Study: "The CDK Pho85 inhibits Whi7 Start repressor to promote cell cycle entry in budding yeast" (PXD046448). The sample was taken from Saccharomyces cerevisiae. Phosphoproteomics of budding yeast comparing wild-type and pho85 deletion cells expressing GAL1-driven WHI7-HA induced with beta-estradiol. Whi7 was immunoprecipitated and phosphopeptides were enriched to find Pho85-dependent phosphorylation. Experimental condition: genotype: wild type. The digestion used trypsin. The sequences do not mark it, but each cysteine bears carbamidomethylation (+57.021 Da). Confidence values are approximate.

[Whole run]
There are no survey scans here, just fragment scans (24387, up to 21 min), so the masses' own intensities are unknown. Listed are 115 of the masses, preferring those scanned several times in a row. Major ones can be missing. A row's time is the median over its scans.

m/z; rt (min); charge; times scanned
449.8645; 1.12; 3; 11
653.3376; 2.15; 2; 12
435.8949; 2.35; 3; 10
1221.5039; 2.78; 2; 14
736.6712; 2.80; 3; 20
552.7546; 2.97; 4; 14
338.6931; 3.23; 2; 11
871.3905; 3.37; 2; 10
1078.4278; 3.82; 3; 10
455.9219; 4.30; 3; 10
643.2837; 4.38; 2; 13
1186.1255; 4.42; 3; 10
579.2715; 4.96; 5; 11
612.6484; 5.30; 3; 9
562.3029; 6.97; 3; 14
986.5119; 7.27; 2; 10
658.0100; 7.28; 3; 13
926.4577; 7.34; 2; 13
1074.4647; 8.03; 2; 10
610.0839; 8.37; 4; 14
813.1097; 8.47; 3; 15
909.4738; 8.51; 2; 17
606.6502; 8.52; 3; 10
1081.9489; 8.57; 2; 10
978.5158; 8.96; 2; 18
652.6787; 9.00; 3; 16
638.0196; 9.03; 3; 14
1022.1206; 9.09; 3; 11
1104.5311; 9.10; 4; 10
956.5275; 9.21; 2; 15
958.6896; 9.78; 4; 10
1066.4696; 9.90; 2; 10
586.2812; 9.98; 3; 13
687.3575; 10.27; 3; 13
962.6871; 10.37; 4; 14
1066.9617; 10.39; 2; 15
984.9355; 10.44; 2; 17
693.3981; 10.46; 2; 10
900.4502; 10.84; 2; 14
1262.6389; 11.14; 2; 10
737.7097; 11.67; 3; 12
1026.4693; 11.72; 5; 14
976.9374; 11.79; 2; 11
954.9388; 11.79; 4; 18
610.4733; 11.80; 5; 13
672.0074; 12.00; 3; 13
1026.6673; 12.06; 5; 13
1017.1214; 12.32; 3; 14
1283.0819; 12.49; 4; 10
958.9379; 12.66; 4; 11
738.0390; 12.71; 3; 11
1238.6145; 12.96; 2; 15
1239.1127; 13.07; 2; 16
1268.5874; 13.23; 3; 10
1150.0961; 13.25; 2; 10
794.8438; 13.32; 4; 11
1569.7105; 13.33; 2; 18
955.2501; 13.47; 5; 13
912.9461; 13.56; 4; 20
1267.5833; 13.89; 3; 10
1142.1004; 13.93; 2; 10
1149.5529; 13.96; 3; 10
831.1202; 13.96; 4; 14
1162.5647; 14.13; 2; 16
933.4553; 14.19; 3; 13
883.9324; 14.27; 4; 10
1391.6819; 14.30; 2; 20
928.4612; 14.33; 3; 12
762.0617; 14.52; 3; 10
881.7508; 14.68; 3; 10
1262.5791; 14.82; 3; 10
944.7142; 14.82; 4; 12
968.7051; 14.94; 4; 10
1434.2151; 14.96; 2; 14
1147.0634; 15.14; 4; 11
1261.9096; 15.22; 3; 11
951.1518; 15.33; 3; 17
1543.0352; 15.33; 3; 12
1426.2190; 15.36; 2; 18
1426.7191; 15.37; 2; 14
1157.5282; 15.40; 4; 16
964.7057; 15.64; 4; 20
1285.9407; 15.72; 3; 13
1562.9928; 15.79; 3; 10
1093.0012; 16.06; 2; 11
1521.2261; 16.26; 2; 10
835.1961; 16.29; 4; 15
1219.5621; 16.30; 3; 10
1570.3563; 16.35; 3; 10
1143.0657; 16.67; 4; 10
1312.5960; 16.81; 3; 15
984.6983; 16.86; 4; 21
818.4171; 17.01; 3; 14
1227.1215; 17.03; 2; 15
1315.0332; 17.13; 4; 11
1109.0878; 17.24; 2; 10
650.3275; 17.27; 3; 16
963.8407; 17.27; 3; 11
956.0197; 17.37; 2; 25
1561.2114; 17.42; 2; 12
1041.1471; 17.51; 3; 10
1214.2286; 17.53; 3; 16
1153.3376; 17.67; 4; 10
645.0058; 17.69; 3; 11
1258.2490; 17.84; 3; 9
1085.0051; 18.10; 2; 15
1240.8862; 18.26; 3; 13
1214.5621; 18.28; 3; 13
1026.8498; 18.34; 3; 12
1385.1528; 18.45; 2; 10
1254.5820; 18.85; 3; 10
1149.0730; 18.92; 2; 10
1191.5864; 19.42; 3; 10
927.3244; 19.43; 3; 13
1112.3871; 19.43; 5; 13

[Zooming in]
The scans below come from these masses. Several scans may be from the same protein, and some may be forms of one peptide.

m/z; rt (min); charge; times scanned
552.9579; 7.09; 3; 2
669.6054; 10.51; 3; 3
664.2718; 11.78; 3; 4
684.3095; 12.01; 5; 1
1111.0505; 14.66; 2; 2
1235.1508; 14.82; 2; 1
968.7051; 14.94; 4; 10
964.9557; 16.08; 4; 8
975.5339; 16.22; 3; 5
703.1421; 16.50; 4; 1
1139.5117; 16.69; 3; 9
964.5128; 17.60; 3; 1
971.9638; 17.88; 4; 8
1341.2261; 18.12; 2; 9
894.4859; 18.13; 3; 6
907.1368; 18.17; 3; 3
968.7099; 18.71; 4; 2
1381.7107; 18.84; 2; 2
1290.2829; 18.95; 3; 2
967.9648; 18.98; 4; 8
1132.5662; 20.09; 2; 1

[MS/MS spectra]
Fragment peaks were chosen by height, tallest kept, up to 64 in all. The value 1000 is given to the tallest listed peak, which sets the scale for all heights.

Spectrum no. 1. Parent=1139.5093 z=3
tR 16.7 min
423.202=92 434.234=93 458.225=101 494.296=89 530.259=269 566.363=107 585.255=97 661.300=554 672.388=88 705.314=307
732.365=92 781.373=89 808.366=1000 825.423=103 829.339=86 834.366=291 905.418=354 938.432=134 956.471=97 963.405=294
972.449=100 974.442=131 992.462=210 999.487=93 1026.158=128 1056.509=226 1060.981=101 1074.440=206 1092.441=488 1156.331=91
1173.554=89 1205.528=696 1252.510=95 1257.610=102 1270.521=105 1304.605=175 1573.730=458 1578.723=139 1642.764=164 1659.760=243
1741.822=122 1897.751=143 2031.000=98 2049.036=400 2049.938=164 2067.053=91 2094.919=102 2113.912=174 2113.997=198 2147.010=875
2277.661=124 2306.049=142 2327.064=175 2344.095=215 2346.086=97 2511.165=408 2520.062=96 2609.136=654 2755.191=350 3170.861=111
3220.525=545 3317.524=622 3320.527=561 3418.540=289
Leading candidate: SKNAEMFPSPT[Phospho]PPLVS[Phospho]PTAVIEEENDDSVR, probability 0.75; SKNAEMFPS[Phospho]PTPPLVS[Phospho]PTAVIEEENDDSVR, probability 0.20
Protein: Protein SRL3 (SRL3, P36167)
Assignments (best match): b7 = 808.366; y19 = 2147.010; y10 = 1205.528; y23 = 2609.136; b6 = 661.300; y9 = 1092.441; y14 = 1573.730; y23-H3PO4 = 2511.165; y19-H3PO4 = 2049.036; b8 = 905.418; y6 = 705.314; y8 = 963.405; y7 = 834.366; b5 = 530.259; b15-NH3 = 1659.760; b9 = 992.462; y9-H2O = 1074.440; b20-H3PO4 = 2113.997; y11 = 1304.605; y21-H3PO4 = 2327.064; y15-H3PO4 = 1642.764; y18 = 2049.938; b9-H2O = 974.442; y16-H3PO4 = 1741.822; b11 = 1270.521; b19-H2O = 2094.919; b18-H3PO4²⁺ = 972.449; b11-H2O = 1252.510

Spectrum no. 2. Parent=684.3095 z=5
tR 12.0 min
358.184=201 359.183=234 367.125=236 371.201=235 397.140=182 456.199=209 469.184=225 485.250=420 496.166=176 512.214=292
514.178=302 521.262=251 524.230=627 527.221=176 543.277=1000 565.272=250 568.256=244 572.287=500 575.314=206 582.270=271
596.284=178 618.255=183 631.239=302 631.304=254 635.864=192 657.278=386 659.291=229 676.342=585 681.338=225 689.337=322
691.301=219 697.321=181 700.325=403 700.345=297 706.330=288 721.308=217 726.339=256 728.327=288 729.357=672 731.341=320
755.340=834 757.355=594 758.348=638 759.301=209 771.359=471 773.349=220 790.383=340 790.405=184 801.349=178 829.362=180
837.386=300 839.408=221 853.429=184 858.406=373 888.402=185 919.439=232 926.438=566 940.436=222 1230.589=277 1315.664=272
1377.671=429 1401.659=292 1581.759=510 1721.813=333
Leading candidate: ETSDSTSTSTPTPTPSTNDSKASSEENISEAEK via the M+2 peak, probability 0.55; ETSDSTSTSTPTPTPSTN[Deamidated]DSKASSEENISEAEK via the M+1 peak, probability 0.05
Protein: mRNA cap binding protein eIF-4F (TIF4631, A6ZUH3), if the peptide is right
Assignments (best match): y6 = 676.342; y10²⁺ = 568.256; y8 = 919.439; y7 = 790.405

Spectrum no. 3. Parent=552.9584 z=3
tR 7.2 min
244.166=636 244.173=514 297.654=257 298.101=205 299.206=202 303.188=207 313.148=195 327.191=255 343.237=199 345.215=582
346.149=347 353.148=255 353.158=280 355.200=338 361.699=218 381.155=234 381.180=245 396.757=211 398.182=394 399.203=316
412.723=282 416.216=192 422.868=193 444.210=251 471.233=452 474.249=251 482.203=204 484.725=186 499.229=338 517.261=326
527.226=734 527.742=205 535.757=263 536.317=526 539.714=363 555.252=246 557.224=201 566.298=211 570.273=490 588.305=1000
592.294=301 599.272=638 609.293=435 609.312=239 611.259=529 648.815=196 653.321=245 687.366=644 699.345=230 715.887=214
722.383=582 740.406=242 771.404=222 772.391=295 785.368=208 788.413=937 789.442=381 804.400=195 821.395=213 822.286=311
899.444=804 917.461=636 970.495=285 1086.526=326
Leading candidate: LKTPNWETVNETPK, probability 0.99
Protein: Protein SRL3 (SRL3, P36167)
Assignments: y5 = 588.305; y7 = 788.413; y8-H2O = 899.444; internal-PNWE = 527.226; y6 = 687.366; y2 = 244.166; y8 = 917.461; y3 = 345.215; b5-H2O = 536.317; y10²⁺ = 609.293; internal-PNW = 398.182; internal-TPNW = 499.229; y9-NH3 = 1086.526; y13²⁺ = 772.391; b8 = 970.495; internal-ETVN = 444.210; y4 = 474.249; b6 = 740.406; y12-H2O²⁺ = 699.345; b6-H2O²⁺ = 361.699; b3 = 343.237; y11-H2O²⁺ = 648.815; internal-TPN = 313.148

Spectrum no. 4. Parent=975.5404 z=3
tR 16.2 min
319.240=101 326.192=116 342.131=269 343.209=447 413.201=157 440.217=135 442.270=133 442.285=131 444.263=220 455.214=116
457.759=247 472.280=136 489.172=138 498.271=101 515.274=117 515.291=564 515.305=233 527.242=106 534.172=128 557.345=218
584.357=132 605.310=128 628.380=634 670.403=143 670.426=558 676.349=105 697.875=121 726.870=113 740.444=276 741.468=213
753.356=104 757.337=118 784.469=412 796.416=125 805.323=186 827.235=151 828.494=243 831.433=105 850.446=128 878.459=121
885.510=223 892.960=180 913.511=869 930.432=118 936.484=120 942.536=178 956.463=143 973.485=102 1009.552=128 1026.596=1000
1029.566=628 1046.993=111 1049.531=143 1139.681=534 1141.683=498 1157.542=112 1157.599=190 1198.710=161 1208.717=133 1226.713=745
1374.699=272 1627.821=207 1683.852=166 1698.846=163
Leading candidate: SRVLTINELISPNLDTESNSLLATPAR, probability 0.90
Protein: Protein SRL3 (SRL3, P36167)
Assignments: b9 = 1026.596; b8 = 913.511; b11 = 1226.713; y6 = 628.380; y10 = 1029.566; y5 = 515.291; b6 = 670.426; b10 = 1139.681; b3 = 343.209; b7 = 784.469; y13 = 1374.699; y8 = 828.494; y4 = 444.263; b5 = 557.345; y7 = 741.468; y9 = 942.536; a11 = 1198.710; internal-PNLD = 440.217; internal-LTIN = 442.270; b11-H2O = 1208.717; y5-NH3 = 498.271

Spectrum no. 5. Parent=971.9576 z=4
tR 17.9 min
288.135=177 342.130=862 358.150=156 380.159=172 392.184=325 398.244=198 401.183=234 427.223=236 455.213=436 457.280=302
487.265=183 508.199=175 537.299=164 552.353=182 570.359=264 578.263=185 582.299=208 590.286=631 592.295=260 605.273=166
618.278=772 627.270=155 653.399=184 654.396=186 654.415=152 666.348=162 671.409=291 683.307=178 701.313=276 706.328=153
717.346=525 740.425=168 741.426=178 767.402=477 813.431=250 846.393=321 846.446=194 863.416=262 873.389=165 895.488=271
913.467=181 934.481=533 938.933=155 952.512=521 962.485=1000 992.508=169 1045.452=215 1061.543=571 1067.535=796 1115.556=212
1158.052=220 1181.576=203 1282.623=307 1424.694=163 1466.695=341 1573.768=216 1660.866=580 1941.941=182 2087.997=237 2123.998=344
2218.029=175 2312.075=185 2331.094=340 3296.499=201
Leading candidate: KQVTLTCMVTDFM[Oxidation]PEDIYVEWTNN[Deamidated]GKTELNYK, probability 0.55; KQVTLTCMVTDFMPEDIYVEW[Oxidation]TNN[Deamidated]GKTELNYK, probability 0.30
Assignments (best match): b8 = 962.485; internal-PED = 342.130; y9 = 1067.535; internal-PEDIY = 618.278; b9 = 1061.543; a8 = 934.481; internal-PEDIYV = 717.346; y8 = 952.512; y6 = 767.402; internal-PEDI = 455.213; internal-DIY = 392.184; y11 = 1282.623; b4 = 457.280; b6 = 671.409; y7 = 895.488; b5 = 570.359; b7-H2O = 813.431; y17 = 2087.997; y10-H2O²⁺ = 582.299; y10 = 1181.576; internal-YVEW = 578.263; b6-H2O = 653.399; b5-H2O = 552.353; y4 = 537.299; b12 = 1424.694; y5 = 666.348

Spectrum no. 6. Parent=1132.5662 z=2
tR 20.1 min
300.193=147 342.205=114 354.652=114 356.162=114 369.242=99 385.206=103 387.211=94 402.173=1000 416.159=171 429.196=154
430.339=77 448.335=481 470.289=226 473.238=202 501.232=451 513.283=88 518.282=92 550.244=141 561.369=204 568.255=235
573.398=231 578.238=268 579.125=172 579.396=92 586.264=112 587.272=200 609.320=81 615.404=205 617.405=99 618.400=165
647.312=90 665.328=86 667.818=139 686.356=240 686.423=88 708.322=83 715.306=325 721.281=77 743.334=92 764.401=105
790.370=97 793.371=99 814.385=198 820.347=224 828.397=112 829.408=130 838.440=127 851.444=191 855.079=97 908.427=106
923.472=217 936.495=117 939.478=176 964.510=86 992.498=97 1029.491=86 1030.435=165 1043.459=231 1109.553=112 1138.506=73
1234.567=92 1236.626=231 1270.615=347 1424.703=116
Leading candidate: [Acetyl]-MDLVLEVADHYVLDDLYAK, probability 0.90
Protein: Delta(7)-sterol 5(6)-desaturase ERG3 (ERG3, P32353)
Assignments: b3 = 402.173; b4 = 501.232; y10 = 1236.626; y16-NH3²⁺ = 923.472; a4 = 473.238; y11-NH3²⁺ = 667.818; y8 = 936.495; b14²⁺ = 828.397; y5 = 609.320

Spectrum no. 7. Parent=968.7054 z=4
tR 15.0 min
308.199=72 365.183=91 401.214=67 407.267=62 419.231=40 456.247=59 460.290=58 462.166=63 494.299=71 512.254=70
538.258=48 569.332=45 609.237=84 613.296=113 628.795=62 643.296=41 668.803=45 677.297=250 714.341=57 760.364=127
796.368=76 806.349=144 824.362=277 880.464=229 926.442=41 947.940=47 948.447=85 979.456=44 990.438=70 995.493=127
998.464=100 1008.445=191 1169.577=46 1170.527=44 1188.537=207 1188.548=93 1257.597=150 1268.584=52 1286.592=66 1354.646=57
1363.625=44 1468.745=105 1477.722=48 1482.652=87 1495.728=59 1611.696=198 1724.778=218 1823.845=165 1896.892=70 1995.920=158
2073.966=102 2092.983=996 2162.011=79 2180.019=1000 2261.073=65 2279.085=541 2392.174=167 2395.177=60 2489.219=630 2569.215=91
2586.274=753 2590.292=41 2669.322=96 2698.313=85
Leading candidate: SKNAEM[Oxidation]FPSPT[Phospho]PPLVSPTAVIEEENDDSVREFSR, probability 0.90; SKNAEM[Oxidation]FPS[Phospho]PTPPLVSPTAVIEEENDDSVREFSR, probability 0.10
Protein: Protein SRL3 (SRL3, P36167)
Assignments (best match): y19 = 2180.019; y18 = 2092.983; y23 = 2586.274; y22 = 2489.219; y20 = 2279.085; b7 = 824.362; b6 = 677.297; y7 = 880.464; y14 = 1724.778; b11-H3PO4 = 1188.537; y13 = 1611.696; b9 = 1008.445; y21 = 2392.174; y15 = 1823.845; y17 = 1995.920; y13²⁺ = 806.349; y8 = 995.493; y20³⁺ = 760.364; b6-CH4SO = 613.296; y17²⁺ = 998.464; y24-H3PO4 = 2669.322; y23-NH3 = 2569.215; y12 = 1482.652; y16²⁺ 13C = 948.447; y19-H2O = 2162.011; a7 = 796.368; internal-PPL = 308.199; internal-PPLVS = 494.299; b9-H2O = 990.438; b5-H2O = 512.254; b4 = 401.214; b21 = 2261.073; internal-NAEM[Oxidation] = 462.166; internal-PPLV = 407.267; b14-H3PO4 = 1495.728; y4 = 538.258; y16²⁺ = 947.940; y11-NH3²⁺ = 668.803; b12-H3PO4²⁺ = 643.296

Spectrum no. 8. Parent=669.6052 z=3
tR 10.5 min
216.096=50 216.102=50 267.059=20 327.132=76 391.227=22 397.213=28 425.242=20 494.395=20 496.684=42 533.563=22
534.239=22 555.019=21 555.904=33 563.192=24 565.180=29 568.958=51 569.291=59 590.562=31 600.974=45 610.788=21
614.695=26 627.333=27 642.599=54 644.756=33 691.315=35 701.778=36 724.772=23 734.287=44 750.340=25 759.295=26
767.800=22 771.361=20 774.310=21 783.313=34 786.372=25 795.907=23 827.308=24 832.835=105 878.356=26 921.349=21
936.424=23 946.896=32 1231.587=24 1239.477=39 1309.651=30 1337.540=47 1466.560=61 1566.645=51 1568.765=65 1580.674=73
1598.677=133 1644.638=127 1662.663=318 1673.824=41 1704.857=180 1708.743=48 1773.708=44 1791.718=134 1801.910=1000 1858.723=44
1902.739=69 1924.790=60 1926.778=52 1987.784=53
Leading candidate: NTEPVLDSDGSYFM[Oxidation]YSK and a calcium ion in place of two protons (+37.947 Da), position not fixed by the fragments, probability 0.40
Assignments: y14 = 1662.663; y15 = 1791.718; y14-CH4SO = 1598.677; y14-H2O = 1644.638; b3-H2O = 327.132; y12 = 1466.560; b2 = 216.096; y15-H2O = 1773.708; y5 = 691.315; y13²⁺ = 783.313; y16²⁺ = 946.896; y3 = 397.213; y12-H2O²⁺ = 724.772; y13-H2O²⁺ = 774.310

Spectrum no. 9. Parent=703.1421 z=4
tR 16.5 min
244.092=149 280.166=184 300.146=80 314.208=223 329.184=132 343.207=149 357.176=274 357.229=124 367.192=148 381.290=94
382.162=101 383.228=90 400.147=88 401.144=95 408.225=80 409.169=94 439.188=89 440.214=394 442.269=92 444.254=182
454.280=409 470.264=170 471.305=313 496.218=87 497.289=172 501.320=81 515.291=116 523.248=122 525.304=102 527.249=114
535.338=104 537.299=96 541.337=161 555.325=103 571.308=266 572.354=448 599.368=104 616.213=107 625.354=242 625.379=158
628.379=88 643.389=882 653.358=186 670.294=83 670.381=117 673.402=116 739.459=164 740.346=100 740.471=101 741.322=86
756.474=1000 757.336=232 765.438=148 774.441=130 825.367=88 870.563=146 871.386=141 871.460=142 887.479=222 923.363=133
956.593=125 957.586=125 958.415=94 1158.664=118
Leading candidate: VLTINELISPNLDTESNSLLATPARK, probability 0.90
Protein: Protein SRL3 (SRL3, P36167)
Assignments: y7 = 756.474; y6 = 643.389; y5 = 572.354; y4-NH3 = 454.280; internal-PNLD = 440.214; y4 = 471.305; internal-INE = 357.176; b3 = 314.208; b6-NH3 = 653.358; internal-INEL = 470.264; b5 = 541.337; y6-H2O = 625.379; internal-NE = 244.092; internal-TIN = 329.184; y9 = 956.593; y3-NH3 = 357.229; b6 = 670.381; y5-NH3 = 555.325; internal-LTIN = 442.269; internal-LATP = 383.228

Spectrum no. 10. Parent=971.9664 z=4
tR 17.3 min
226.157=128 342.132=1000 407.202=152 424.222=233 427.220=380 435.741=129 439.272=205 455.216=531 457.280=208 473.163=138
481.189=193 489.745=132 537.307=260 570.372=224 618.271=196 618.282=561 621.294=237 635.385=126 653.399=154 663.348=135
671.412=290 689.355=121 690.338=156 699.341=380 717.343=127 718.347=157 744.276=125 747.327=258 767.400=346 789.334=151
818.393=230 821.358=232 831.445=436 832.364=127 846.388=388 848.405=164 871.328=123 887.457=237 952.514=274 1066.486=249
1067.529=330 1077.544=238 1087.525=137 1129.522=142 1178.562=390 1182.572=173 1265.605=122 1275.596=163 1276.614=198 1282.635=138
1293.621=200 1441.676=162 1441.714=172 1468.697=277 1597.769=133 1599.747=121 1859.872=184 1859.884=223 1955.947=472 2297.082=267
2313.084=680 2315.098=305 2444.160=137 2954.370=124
Leading candidate: KQVTLTCM[Oxidation]VTDFMPEDIYVEWTNN[Deamidated]GKTELNYK, probability 0.90
Assignments: internal-PED = 342.132; internal-PEDIY = 618.282; internal-PEDI = 455.216; y16-NH3 = 1955.947; b7 = 831.445; y6 = 767.400; y9 = 1067.529; b6 = 671.412; y12 = 1468.697; y8 = 952.514; y19-NH3 = 2297.082; y4 = 537.307; b9 = 1077.544; y3 = 424.222; b5 = 570.372; y15 = 1859.884; b4 = 457.280; b4-H2O = 439.272; b11 = 1293.621; b11-NH3 = 1276.614; b11-H2O = 1275.596; b6-H2O = 653.399; y3-NH3 = 407.202; y11 = 1282.635; y13 = 1597.769; b8²⁺ = 489.745; y11-NH3 = 1265.605

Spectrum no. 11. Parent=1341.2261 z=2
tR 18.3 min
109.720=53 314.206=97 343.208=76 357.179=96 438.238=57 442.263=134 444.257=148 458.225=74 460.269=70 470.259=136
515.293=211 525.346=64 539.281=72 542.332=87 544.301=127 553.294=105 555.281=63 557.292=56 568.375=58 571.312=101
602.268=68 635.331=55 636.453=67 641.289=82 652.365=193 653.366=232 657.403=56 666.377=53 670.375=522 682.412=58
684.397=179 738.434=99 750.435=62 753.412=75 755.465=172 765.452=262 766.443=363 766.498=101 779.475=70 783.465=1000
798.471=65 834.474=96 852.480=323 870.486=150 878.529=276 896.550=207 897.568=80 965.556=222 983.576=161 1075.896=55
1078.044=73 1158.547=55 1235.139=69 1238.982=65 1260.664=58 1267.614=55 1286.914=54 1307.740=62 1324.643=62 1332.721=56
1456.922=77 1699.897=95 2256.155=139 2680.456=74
Relative to scan 9, the neutral mass is about 128.10 Da lighter. The peaks in common include that scan's b3 and b6. Shifted by that mass: scan 9's y4 to 343.208 (y3 here), y5 to 444.257 (y4 here), y6 to 515.293 (y5 here).
Leading candidate: VLTINELISPNLDTESNSLLATPAR, probability 0.90
Protein: Protein SRL3 (SRL3, P36167)
Assignments: b7 = 783.465; b6 = 670.375; b7-NH3 = 766.443; b8-H2O = 878.529; b7-H2O = 765.452; b9-H2O = 965.556; y5 = 515.293; b8 = 896.550; b6-H2O = 652.365; a7 = 755.465; b9 = 983.576; y4 = 444.257; internal-INEL = 470.259; internal-LTIN = 442.263; b3 = 314.206; y3 = 343.208; internal-TINE = 458.225; y23²⁺ = 1235.139; b12 = 1307.740; prec-NH3²⁺ = 1332.721

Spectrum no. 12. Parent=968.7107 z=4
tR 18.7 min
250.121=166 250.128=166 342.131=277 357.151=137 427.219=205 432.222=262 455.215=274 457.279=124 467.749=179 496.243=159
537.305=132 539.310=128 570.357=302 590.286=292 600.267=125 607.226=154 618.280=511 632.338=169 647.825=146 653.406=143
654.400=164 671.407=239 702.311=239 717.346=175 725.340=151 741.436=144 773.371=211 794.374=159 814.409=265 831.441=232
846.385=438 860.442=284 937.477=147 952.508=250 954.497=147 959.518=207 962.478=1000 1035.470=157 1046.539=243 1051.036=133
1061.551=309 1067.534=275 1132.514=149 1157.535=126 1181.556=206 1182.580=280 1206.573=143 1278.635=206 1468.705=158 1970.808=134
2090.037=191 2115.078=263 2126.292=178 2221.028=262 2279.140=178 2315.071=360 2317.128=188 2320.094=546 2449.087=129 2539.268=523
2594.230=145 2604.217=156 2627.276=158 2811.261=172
Leading candidate: KQVTLTCMVTDFMPEDIYVEW[Trp->Kynurenin]TNNGKTELNYK, probability 0.30
Assignments: b8 = 962.478; internal-PEDIY = 618.280; b9 = 1061.551; b5 = 570.357; internal-PED = 342.131; internal-PEDI = 455.215; b7-NH3 = 814.409; y8 = 952.508; b6 = 671.407; b7 = 831.441; y19 = 2317.128; y8-H2O²⁺ = 467.749; internal-PEDIYV = 717.346; y23 = 2811.261; b6-H2O = 653.406; y4 = 537.305; b4 = 457.279

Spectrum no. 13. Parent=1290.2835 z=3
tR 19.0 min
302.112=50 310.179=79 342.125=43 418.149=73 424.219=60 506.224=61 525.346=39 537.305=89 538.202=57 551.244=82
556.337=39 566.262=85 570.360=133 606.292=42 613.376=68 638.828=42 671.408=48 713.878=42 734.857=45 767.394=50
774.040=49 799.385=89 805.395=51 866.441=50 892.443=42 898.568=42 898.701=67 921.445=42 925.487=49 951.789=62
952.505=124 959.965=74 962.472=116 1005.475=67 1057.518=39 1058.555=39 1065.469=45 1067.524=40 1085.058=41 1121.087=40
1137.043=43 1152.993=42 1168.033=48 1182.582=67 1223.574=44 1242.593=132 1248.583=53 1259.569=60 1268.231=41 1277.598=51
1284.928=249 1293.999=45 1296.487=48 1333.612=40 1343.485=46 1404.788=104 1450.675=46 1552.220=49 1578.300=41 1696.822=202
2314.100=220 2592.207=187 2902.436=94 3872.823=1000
Compared with scan 10, the neutral mass is about 16.01 Da lighter. The peaks in common include scan 10's b5, b6, y3, y4, y6, y8 and y9. Shifted by that mass: that scan's b11 to 1277.598.
Leading candidate: KQVTLTCMVTDFMPEDIYVEWTNN[Deamidated]GKTELNYK, probability 0.90
Assignments: y19 = 2314.100; y14 = 1696.822; y21 = 2592.207; b5 = 570.360; y8 = 952.505; b8 = 962.472; y4 = 537.305; y13²⁺ = 799.385; y2 = 310.179; b17²⁺ = 1005.475; y3 = 424.219; b11 = 1277.598; y6 = 767.394; b6 = 671.408; y12-H2O = 1450.675; y12²⁺ = 734.857; y15-H2O²⁺ = 921.445; y9 = 1067.524

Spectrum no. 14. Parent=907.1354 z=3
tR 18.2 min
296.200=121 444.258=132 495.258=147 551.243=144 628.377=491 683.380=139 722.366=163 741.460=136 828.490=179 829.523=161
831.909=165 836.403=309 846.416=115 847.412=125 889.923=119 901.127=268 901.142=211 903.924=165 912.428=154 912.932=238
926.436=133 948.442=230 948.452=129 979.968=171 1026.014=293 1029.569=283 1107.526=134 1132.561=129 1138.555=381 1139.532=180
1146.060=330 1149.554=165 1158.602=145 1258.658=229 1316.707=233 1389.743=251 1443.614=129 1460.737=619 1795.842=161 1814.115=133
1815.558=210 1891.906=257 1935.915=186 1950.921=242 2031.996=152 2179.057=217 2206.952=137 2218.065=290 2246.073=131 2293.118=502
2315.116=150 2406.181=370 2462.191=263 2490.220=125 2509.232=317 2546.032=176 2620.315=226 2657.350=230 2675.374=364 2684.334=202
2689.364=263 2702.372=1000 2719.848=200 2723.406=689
Against scan 4, the neutral mass is about 205.21 Da lighter. The peaks in common include that scan's y4, y6, y7, y8 and y10.
Leading candidate: VLTINELISPNLDTESNSLLATPAR and a calcium ion in place of two protons (+37.947 Da), position not fixed by the fragments, probability 0.90
Protein: Protein SRL3 (SRL3, P36167)
Assignments: b13 = 1460.737; y21 = 2293.118; y6 = 628.377; y21-NH3²⁺ = 1138.555; y22 = 2406.181; y10 = 1029.569; prec-H2O³⁺ = 901.127; b17 = 1891.906; y17²⁺ 13C = 912.932; y24 = 2620.315; y20 = 2179.057; y8 = 828.490; y17-NH3²⁺ = 903.924; y17²⁺ = 912.428; y19-H2O = 2031.996; y11 = 1158.602; y7 = 741.460; y4 = 444.258; y23-NH3 = 2490.220; b3-H2O = 296.200

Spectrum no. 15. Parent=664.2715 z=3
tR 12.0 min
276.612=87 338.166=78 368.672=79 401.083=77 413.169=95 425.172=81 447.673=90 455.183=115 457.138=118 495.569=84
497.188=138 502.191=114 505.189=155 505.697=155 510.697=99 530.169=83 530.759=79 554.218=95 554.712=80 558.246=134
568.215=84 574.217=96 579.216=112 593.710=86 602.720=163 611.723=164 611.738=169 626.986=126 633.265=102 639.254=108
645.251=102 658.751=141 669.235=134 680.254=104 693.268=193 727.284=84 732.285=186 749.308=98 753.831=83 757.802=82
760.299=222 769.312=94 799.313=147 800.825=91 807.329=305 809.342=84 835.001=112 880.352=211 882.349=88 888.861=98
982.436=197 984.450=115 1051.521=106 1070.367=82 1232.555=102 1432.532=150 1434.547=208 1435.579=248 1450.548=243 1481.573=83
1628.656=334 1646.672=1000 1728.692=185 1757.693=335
Leading candidate: NTEPVLDSDGSYFMYSK with a calcium ion in place of two protons (+37.947 Da); the site is not settled, probability 0.40
Assignments: y14 = 1646.672; b15 = 1757.693; y14-H2O = 1628.656; b7 = 807.329; y12 = 1450.548; y8 = 982.436; y12-H2O = 1432.532; y11²⁺ = 669.235; b4-NH3 = 425.172; y5²⁺ = 338.166

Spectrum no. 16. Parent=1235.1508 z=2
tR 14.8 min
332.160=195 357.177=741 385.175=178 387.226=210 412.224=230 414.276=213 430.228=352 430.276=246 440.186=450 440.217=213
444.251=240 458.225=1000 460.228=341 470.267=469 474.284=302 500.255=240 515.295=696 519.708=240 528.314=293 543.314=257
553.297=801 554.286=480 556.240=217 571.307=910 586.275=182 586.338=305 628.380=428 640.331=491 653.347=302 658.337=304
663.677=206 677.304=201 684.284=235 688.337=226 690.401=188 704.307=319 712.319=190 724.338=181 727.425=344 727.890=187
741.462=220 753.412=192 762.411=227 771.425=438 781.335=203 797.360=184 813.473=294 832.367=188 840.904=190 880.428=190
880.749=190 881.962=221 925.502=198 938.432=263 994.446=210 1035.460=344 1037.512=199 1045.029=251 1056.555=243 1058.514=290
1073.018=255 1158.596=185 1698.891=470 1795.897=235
Relative to scan 11, this peptide measures about 212.15 Da lighter. Recurring here: that scan's y4 and y5. Shifted by that mass: scan 11's b6 to 458.225 (b4 here), b7 to 571.307 (b5 here), b9 to 771.425 (b7 here).
Leading candidate: TINELISPNLDTESNSLLATPAR, probability 0.85
Protein: Protein SRL3 (SRL3, P36167)
Assignments: b4 = 458.225; b5 = 571.307; b5-H2O = 553.297; internal-INE = 357.177; y5 = 515.295; b5-NH3 = 554.286; y16 = 1698.891; b7 = 771.425; y6 = 628.380; a4 = 430.228; a5 = 543.314; y4 = 444.251; y7 = 741.462; b4-H2O = 440.217; y9-NH3 = 925.502; b7-H2O = 753.412; y11 = 1158.596

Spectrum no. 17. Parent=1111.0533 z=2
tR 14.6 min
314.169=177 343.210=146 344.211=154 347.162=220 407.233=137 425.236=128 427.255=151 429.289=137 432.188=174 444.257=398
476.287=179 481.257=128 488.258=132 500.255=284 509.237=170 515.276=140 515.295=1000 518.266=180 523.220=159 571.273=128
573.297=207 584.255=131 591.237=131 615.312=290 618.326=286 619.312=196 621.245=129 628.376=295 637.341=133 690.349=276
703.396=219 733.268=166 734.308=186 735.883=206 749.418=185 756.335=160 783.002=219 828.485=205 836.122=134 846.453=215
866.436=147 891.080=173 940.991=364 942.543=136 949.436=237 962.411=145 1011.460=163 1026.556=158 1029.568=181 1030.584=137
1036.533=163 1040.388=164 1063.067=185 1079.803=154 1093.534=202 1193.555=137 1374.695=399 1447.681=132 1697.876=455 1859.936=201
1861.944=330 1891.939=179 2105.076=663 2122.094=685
Compared with scan 16, the neutral mass is about 248.19 Da lighter. Shared peaks include scan 16's y4, y5 and y6. Shifted by that mass: that scan's b7 to 523.220 (b4 here).
Leading candidate: ELIS[Phospho]PNLDTESNSLLATPAR, probability 0.98
Protein: Protein SRL3 (SRL3, P36167)
Assignments: y5 = 515.295; y13 = 1374.695; y4 = 444.257; y18-H3PO4²⁺ = 940.991; y6 = 628.376; y14-NH3²⁺ = 735.883; y8 = 828.485; b6 = 734.308; b7-H3PO4 = 749.418; y10 = 1029.568; b4 = 523.220; y3 = 343.210; b8 = 962.411; y9 = 942.543; b4-H3PO4 = 425.236

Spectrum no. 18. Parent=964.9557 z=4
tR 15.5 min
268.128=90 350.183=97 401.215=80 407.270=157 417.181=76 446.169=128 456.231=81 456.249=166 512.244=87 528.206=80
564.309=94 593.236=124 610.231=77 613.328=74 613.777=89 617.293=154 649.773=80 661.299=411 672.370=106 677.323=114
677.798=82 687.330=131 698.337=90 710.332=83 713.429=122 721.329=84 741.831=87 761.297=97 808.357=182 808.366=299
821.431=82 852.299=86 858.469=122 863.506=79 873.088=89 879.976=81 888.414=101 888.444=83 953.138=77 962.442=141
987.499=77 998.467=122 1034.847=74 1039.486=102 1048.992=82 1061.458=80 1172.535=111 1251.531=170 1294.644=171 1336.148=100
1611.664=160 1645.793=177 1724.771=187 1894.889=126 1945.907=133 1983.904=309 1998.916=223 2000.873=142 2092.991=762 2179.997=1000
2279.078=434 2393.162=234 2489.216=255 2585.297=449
Leading candidate: SKNAEMFPS[Phospho]PTPPLVSPTAVIEEENDDSVREFSR via the M+1 peak, probability 0.50; SKNAEMFPSPT[Phospho]PPLVSPTAVIEEENDDSVREFSR via the M+1 peak, probability 0.40
Protein: Protein SRL3 (SRL3, P36167)
Assignments (best match): y19 = 2179.997; y18 = 2092.991; y20 = 2279.078; b6 = 661.299; b7 = 808.366; y22 = 2489.216; y14 = 1724.771; internal-NAEM = 446.169; y16 = 1894.889; y17²⁺ = 998.467; b11-H3PO4 = 1172.535; y18³⁺ = 698.337; b5-H2O = 512.244; y12²⁺ = 741.831; b9-NH3²⁺ = 528.206; b4 = 401.215

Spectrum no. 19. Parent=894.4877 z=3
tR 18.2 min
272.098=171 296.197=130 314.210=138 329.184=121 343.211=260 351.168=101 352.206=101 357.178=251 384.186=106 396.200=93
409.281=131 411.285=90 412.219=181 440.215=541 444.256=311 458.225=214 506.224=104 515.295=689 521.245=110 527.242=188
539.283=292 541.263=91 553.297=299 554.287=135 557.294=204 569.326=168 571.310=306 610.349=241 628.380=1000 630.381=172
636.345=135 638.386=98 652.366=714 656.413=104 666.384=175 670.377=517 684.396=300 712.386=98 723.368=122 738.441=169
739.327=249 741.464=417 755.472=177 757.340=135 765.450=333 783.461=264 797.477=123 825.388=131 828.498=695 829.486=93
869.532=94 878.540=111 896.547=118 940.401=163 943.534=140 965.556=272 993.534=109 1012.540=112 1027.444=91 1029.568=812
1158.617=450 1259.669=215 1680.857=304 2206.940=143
Same neutral mass as scan 11, at another charge and at about the same time. The peaks in common include scan 11's b3, b6, b7, b8, y3, y4 and y5.
Leading candidate: VLTINELISPNLDTESNSLLATPAR, probability 0.99
Protein: Protein SRL3 (SRL3, P36167)
Assignments: y6 = 628.380; y10 = 1029.568; b6-H2O = 652.366; y8 = 828.498; y5 = 515.295; internal-PNLD = 440.215; b6 = 670.377; y11 = 1158.617; y7 = 741.464; b7-H2O = 765.450; y4 = 444.256; y16-H2O = 1680.857; b9-H2O = 965.556; b7 = 783.461; y3 = 343.211; internal-INE = 357.178; y12 = 1259.669; internal-TINE = 458.225; internal-ISPN = 412.219; a7 = 755.472; b3 = 314.210; b4-H2O = 409.281; b3-H2O = 296.197; internal-TIN = 329.184; b8 = 896.547; y10-NH3 = 1012.540; b8-H2O = 878.540; internal-PNLDT = 541.263

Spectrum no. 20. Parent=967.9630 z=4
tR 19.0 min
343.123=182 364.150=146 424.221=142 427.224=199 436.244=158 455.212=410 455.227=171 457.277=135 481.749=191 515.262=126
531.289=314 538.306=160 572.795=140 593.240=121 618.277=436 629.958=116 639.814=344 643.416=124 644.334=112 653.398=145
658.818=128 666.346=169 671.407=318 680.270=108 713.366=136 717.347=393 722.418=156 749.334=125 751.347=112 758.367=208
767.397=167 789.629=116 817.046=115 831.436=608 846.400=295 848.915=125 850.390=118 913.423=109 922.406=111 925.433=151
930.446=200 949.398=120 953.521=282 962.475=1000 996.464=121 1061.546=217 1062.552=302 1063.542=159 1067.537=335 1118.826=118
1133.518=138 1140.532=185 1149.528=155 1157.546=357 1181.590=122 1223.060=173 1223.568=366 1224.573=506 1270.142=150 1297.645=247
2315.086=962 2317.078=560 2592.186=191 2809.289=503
The same neutral mass as scan 13, at another charge and at about the same time. The peaks in common include scan 13's b6, b8, y3, y6, y9 and y21.
Leading candidate: KQVTLTCMVTDFMPEDIYVEWTNN[Deamidated]GKTELNYK, probability 0.85
Assignments: b8 = 962.475; b7 = 831.436; internal-PEDIY = 618.277; internal-PEDI = 455.212; internal-PEDIYV = 717.347; y20²⁺ 13C = 1223.568; y19²⁺ = 1157.546; y9 = 1067.537; b6 = 671.407; b9 = 1061.546; y15²⁺ = 930.446; b8²⁺ = 481.749; y21 = 2592.186; y20²⁺ = 1223.060; y5 = 666.346; y6 = 767.397; internal-TDF = 364.150; b6-H2O = 653.398; y3 = 424.221; b10-H2O²⁺ = 572.795; b4 = 457.277; y14²⁺ = 848.915; a6 = 643.416; y10 = 1181.590; b17-H2O²⁺ = 996.464

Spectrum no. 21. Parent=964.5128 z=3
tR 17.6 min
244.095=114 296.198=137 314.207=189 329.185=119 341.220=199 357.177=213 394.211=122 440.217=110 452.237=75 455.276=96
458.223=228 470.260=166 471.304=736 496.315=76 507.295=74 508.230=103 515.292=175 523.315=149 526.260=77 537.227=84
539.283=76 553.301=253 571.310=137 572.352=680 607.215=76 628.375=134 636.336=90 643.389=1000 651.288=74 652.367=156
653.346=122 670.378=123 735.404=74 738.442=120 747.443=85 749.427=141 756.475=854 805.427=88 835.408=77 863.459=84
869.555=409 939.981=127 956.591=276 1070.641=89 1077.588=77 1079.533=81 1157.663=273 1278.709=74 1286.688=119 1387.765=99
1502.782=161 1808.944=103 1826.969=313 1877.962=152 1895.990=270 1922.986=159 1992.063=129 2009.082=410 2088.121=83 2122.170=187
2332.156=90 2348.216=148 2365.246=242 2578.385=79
Leading candidate: VLTINELIS[Phospho]PNLDTESNSLLATPARK via the M+2 peak, probability 0.99
Protein: Protein SRL3 (SRL3, P36167)
Assignments: y6 = 643.389; y7 = 756.475; y4 = 471.304; y5 = 572.352; y19-H3PO4 = 2009.082; y8 = 869.555; y17 = 1826.969; y9 = 956.591; y11 = 1157.663; y18-H3PO4 = 1895.990; y22-H3PO4 = 2365.246; internal-TINE = 458.223; internal-INE = 357.177; b3 = 314.207; y20-H3PO4 = 2122.170; internal-INEL = 470.260; y14 = 1502.782; b18-H3PO4 = 1922.986; b6-H2O = 652.367; b3-H2O = 296.198; b6 = 670.378; b6-NH3 = 653.346; internal-NE = 244.095; internal-PNLD = 440.217; y17-H2O = 1808.944; y13 = 1387.765; y21-NH3 = 2332.156; y10 = 1070.641

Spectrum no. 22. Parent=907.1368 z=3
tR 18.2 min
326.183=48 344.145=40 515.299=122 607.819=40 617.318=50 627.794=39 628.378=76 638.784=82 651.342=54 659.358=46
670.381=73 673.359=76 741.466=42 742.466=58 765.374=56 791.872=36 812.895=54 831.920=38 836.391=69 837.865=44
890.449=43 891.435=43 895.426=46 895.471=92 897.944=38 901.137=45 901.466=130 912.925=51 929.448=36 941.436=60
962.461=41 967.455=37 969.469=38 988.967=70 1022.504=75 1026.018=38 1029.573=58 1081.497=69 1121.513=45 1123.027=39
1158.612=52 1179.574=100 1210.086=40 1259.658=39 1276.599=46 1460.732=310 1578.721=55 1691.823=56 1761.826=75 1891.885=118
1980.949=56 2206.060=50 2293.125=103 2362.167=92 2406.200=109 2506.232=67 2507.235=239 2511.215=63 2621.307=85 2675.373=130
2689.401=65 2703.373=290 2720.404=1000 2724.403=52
Leading candidate: VLTINELISPNLDTESNSLLATPAR plus a calcium ion in place of two protons (+37.947 Da), site not determined, probability 0.40
Protein: Protein SRL3 (SRL3, P36167), if the peptide is right
Assignments: b13 = 1460.732; y23 = 2507.235; prec-NH3³⁺ = 901.466; y5 = 515.299; b17 = 1891.885; y22 = 2406.200; y21 = 2293.125; y6 = 628.378; y10 = 1029.573; y11 = 1158.612; y3-NH3 = 326.183; prec-H2O³⁺ = 901.137; y7 = 741.466; y12 = 1259.658

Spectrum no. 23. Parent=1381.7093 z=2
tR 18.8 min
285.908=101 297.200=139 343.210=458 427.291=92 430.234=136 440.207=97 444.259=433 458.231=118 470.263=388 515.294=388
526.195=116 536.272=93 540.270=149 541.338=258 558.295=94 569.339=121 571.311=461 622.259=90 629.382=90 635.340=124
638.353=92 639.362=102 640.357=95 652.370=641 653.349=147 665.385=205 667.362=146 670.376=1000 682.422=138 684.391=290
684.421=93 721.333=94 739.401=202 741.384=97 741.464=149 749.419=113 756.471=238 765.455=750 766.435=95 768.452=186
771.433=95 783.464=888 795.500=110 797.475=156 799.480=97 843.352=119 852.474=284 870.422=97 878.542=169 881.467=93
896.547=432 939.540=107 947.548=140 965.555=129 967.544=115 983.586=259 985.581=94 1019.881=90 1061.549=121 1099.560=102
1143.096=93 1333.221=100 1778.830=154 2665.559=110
Leading candidate: VLTINELISPNLDT[Phospho]ESNSLLATPAR via the M+1 peak, probability 0.35; VLTINELISPNLDTES[Phospho]NSLLATPAR via the M+1 peak, probability 0.30; VLTINELISPNLDTESNS[Phospho]LLATPAR via the M+1 peak, probability 0.25
Protein: Protein SRL3 (SRL3, P36167)
Assignments (best match): b6 = 670.376; b7 = 783.464; b7-H2O = 765.455; b6-H2O = 652.370; y3 = 343.210; y4 = 444.259; b8 = 896.547; y5 = 515.294; internal-INEL = 470.263; b9 = 983.586; b5 = 541.338; b8-H2O = 878.542; y16 = 1778.830; y7 = 741.464; b6-NH3 = 653.349; b9-H2O = 965.555; b7-NH3 = 766.435; b4 = 427.291

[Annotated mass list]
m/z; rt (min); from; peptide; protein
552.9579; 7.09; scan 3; LKTPNWETVNETPK; SRL3
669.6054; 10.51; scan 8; NTEPVLDSDGSYFM[Oxidation]YSK + a calcium ion in place of two protons (+37.947 Da) (site open) (only a guess); -
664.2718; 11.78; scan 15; NTEPVLDSDGSYFMYSK and a calcium ion in place of two protons (+37.947 Da), position not fixed by the fragments (only a guess); -
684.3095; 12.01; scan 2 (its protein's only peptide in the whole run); ETSDSTSTSTPTPTPSTNDSKASSEENISEAEK via the M+2 peak (uncertain); mRNA cap binding protein eIF-4F (A6ZUH3), if the peptide is right (rests on one peptide)
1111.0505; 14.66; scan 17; ELIS[Phospho]PNLDTESNSLLATPAR; SRL3
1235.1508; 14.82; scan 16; TINELISPNLDTESNSLLATPAR; SRL3
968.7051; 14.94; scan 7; SKNAEM[Oxidation]FPSPT[Phospho]PPLVSPTAVIEEENDDSVREFSR (site uncertain); SRL3
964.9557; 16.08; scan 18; SKNAEMFPS[Phospho]PTPPLVSPTAVIEEENDDSVREFSR via the M+1 peak (site uncertain); SRL3
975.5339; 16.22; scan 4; SRVLTINELISPNLDTESNSLLATPAR; SRL3
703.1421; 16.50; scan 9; VLTINELISPNLDTESNSLLATPARK; SRL3
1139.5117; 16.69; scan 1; SKNAEMFPSPT[Phospho]PPLVS[Phospho]PTAVIEEENDDSVR (site uncertain); SRL3
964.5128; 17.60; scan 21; VLTINELIS[Phospho]PNLDTESNSLLATPARK via the M+2 peak; SRL3
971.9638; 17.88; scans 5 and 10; KQVTLTCM[Oxidation]VTDFMPEDIYVEWTNN[Deamidated]GKTELNYK; -
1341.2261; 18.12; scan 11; VLTINELISPNLDTESNSLLATPAR; SRL3
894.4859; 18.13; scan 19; VLTINELISPNLDTESNSLLATPAR; SRL3
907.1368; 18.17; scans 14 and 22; VLTINELISPNLDTESNSLLATPAR with a calcium ion in place of two protons (+37.947 Da); the site is not settled; SRL3
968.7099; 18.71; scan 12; KQVTLTCMVTDFMPEDIYVEW[Trp->Kynurenin]TNNGKTELNYK (only a guess); -
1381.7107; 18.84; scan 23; VLTINELISPNLDT[Phospho]ESNSLLATPAR via the M+1 peak (site uncertain); SRL3
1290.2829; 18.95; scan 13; KQVTLTCMVTDFMPEDIYVEWTNN[Deamidated]GKTELNYK; -
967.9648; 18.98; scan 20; KQVTLTCMVTDFMPEDIYVEWTNN[Deamidated]GKTELNYK; -
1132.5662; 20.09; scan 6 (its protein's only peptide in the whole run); [Acetyl]-MDLVLEVADHYVLDDLYAK; ERG3 (rests on one peptide)

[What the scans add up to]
- Scans 1, 3, 4, 7, 9, 11, 14, 16, 17, 18, 19, 21 and 23: 8 peptides of Protein SRL3 (SRL3, P36167). These scans cover residues 3-44 and 90-123 of its 246 residues. Scan 22 may belong here too.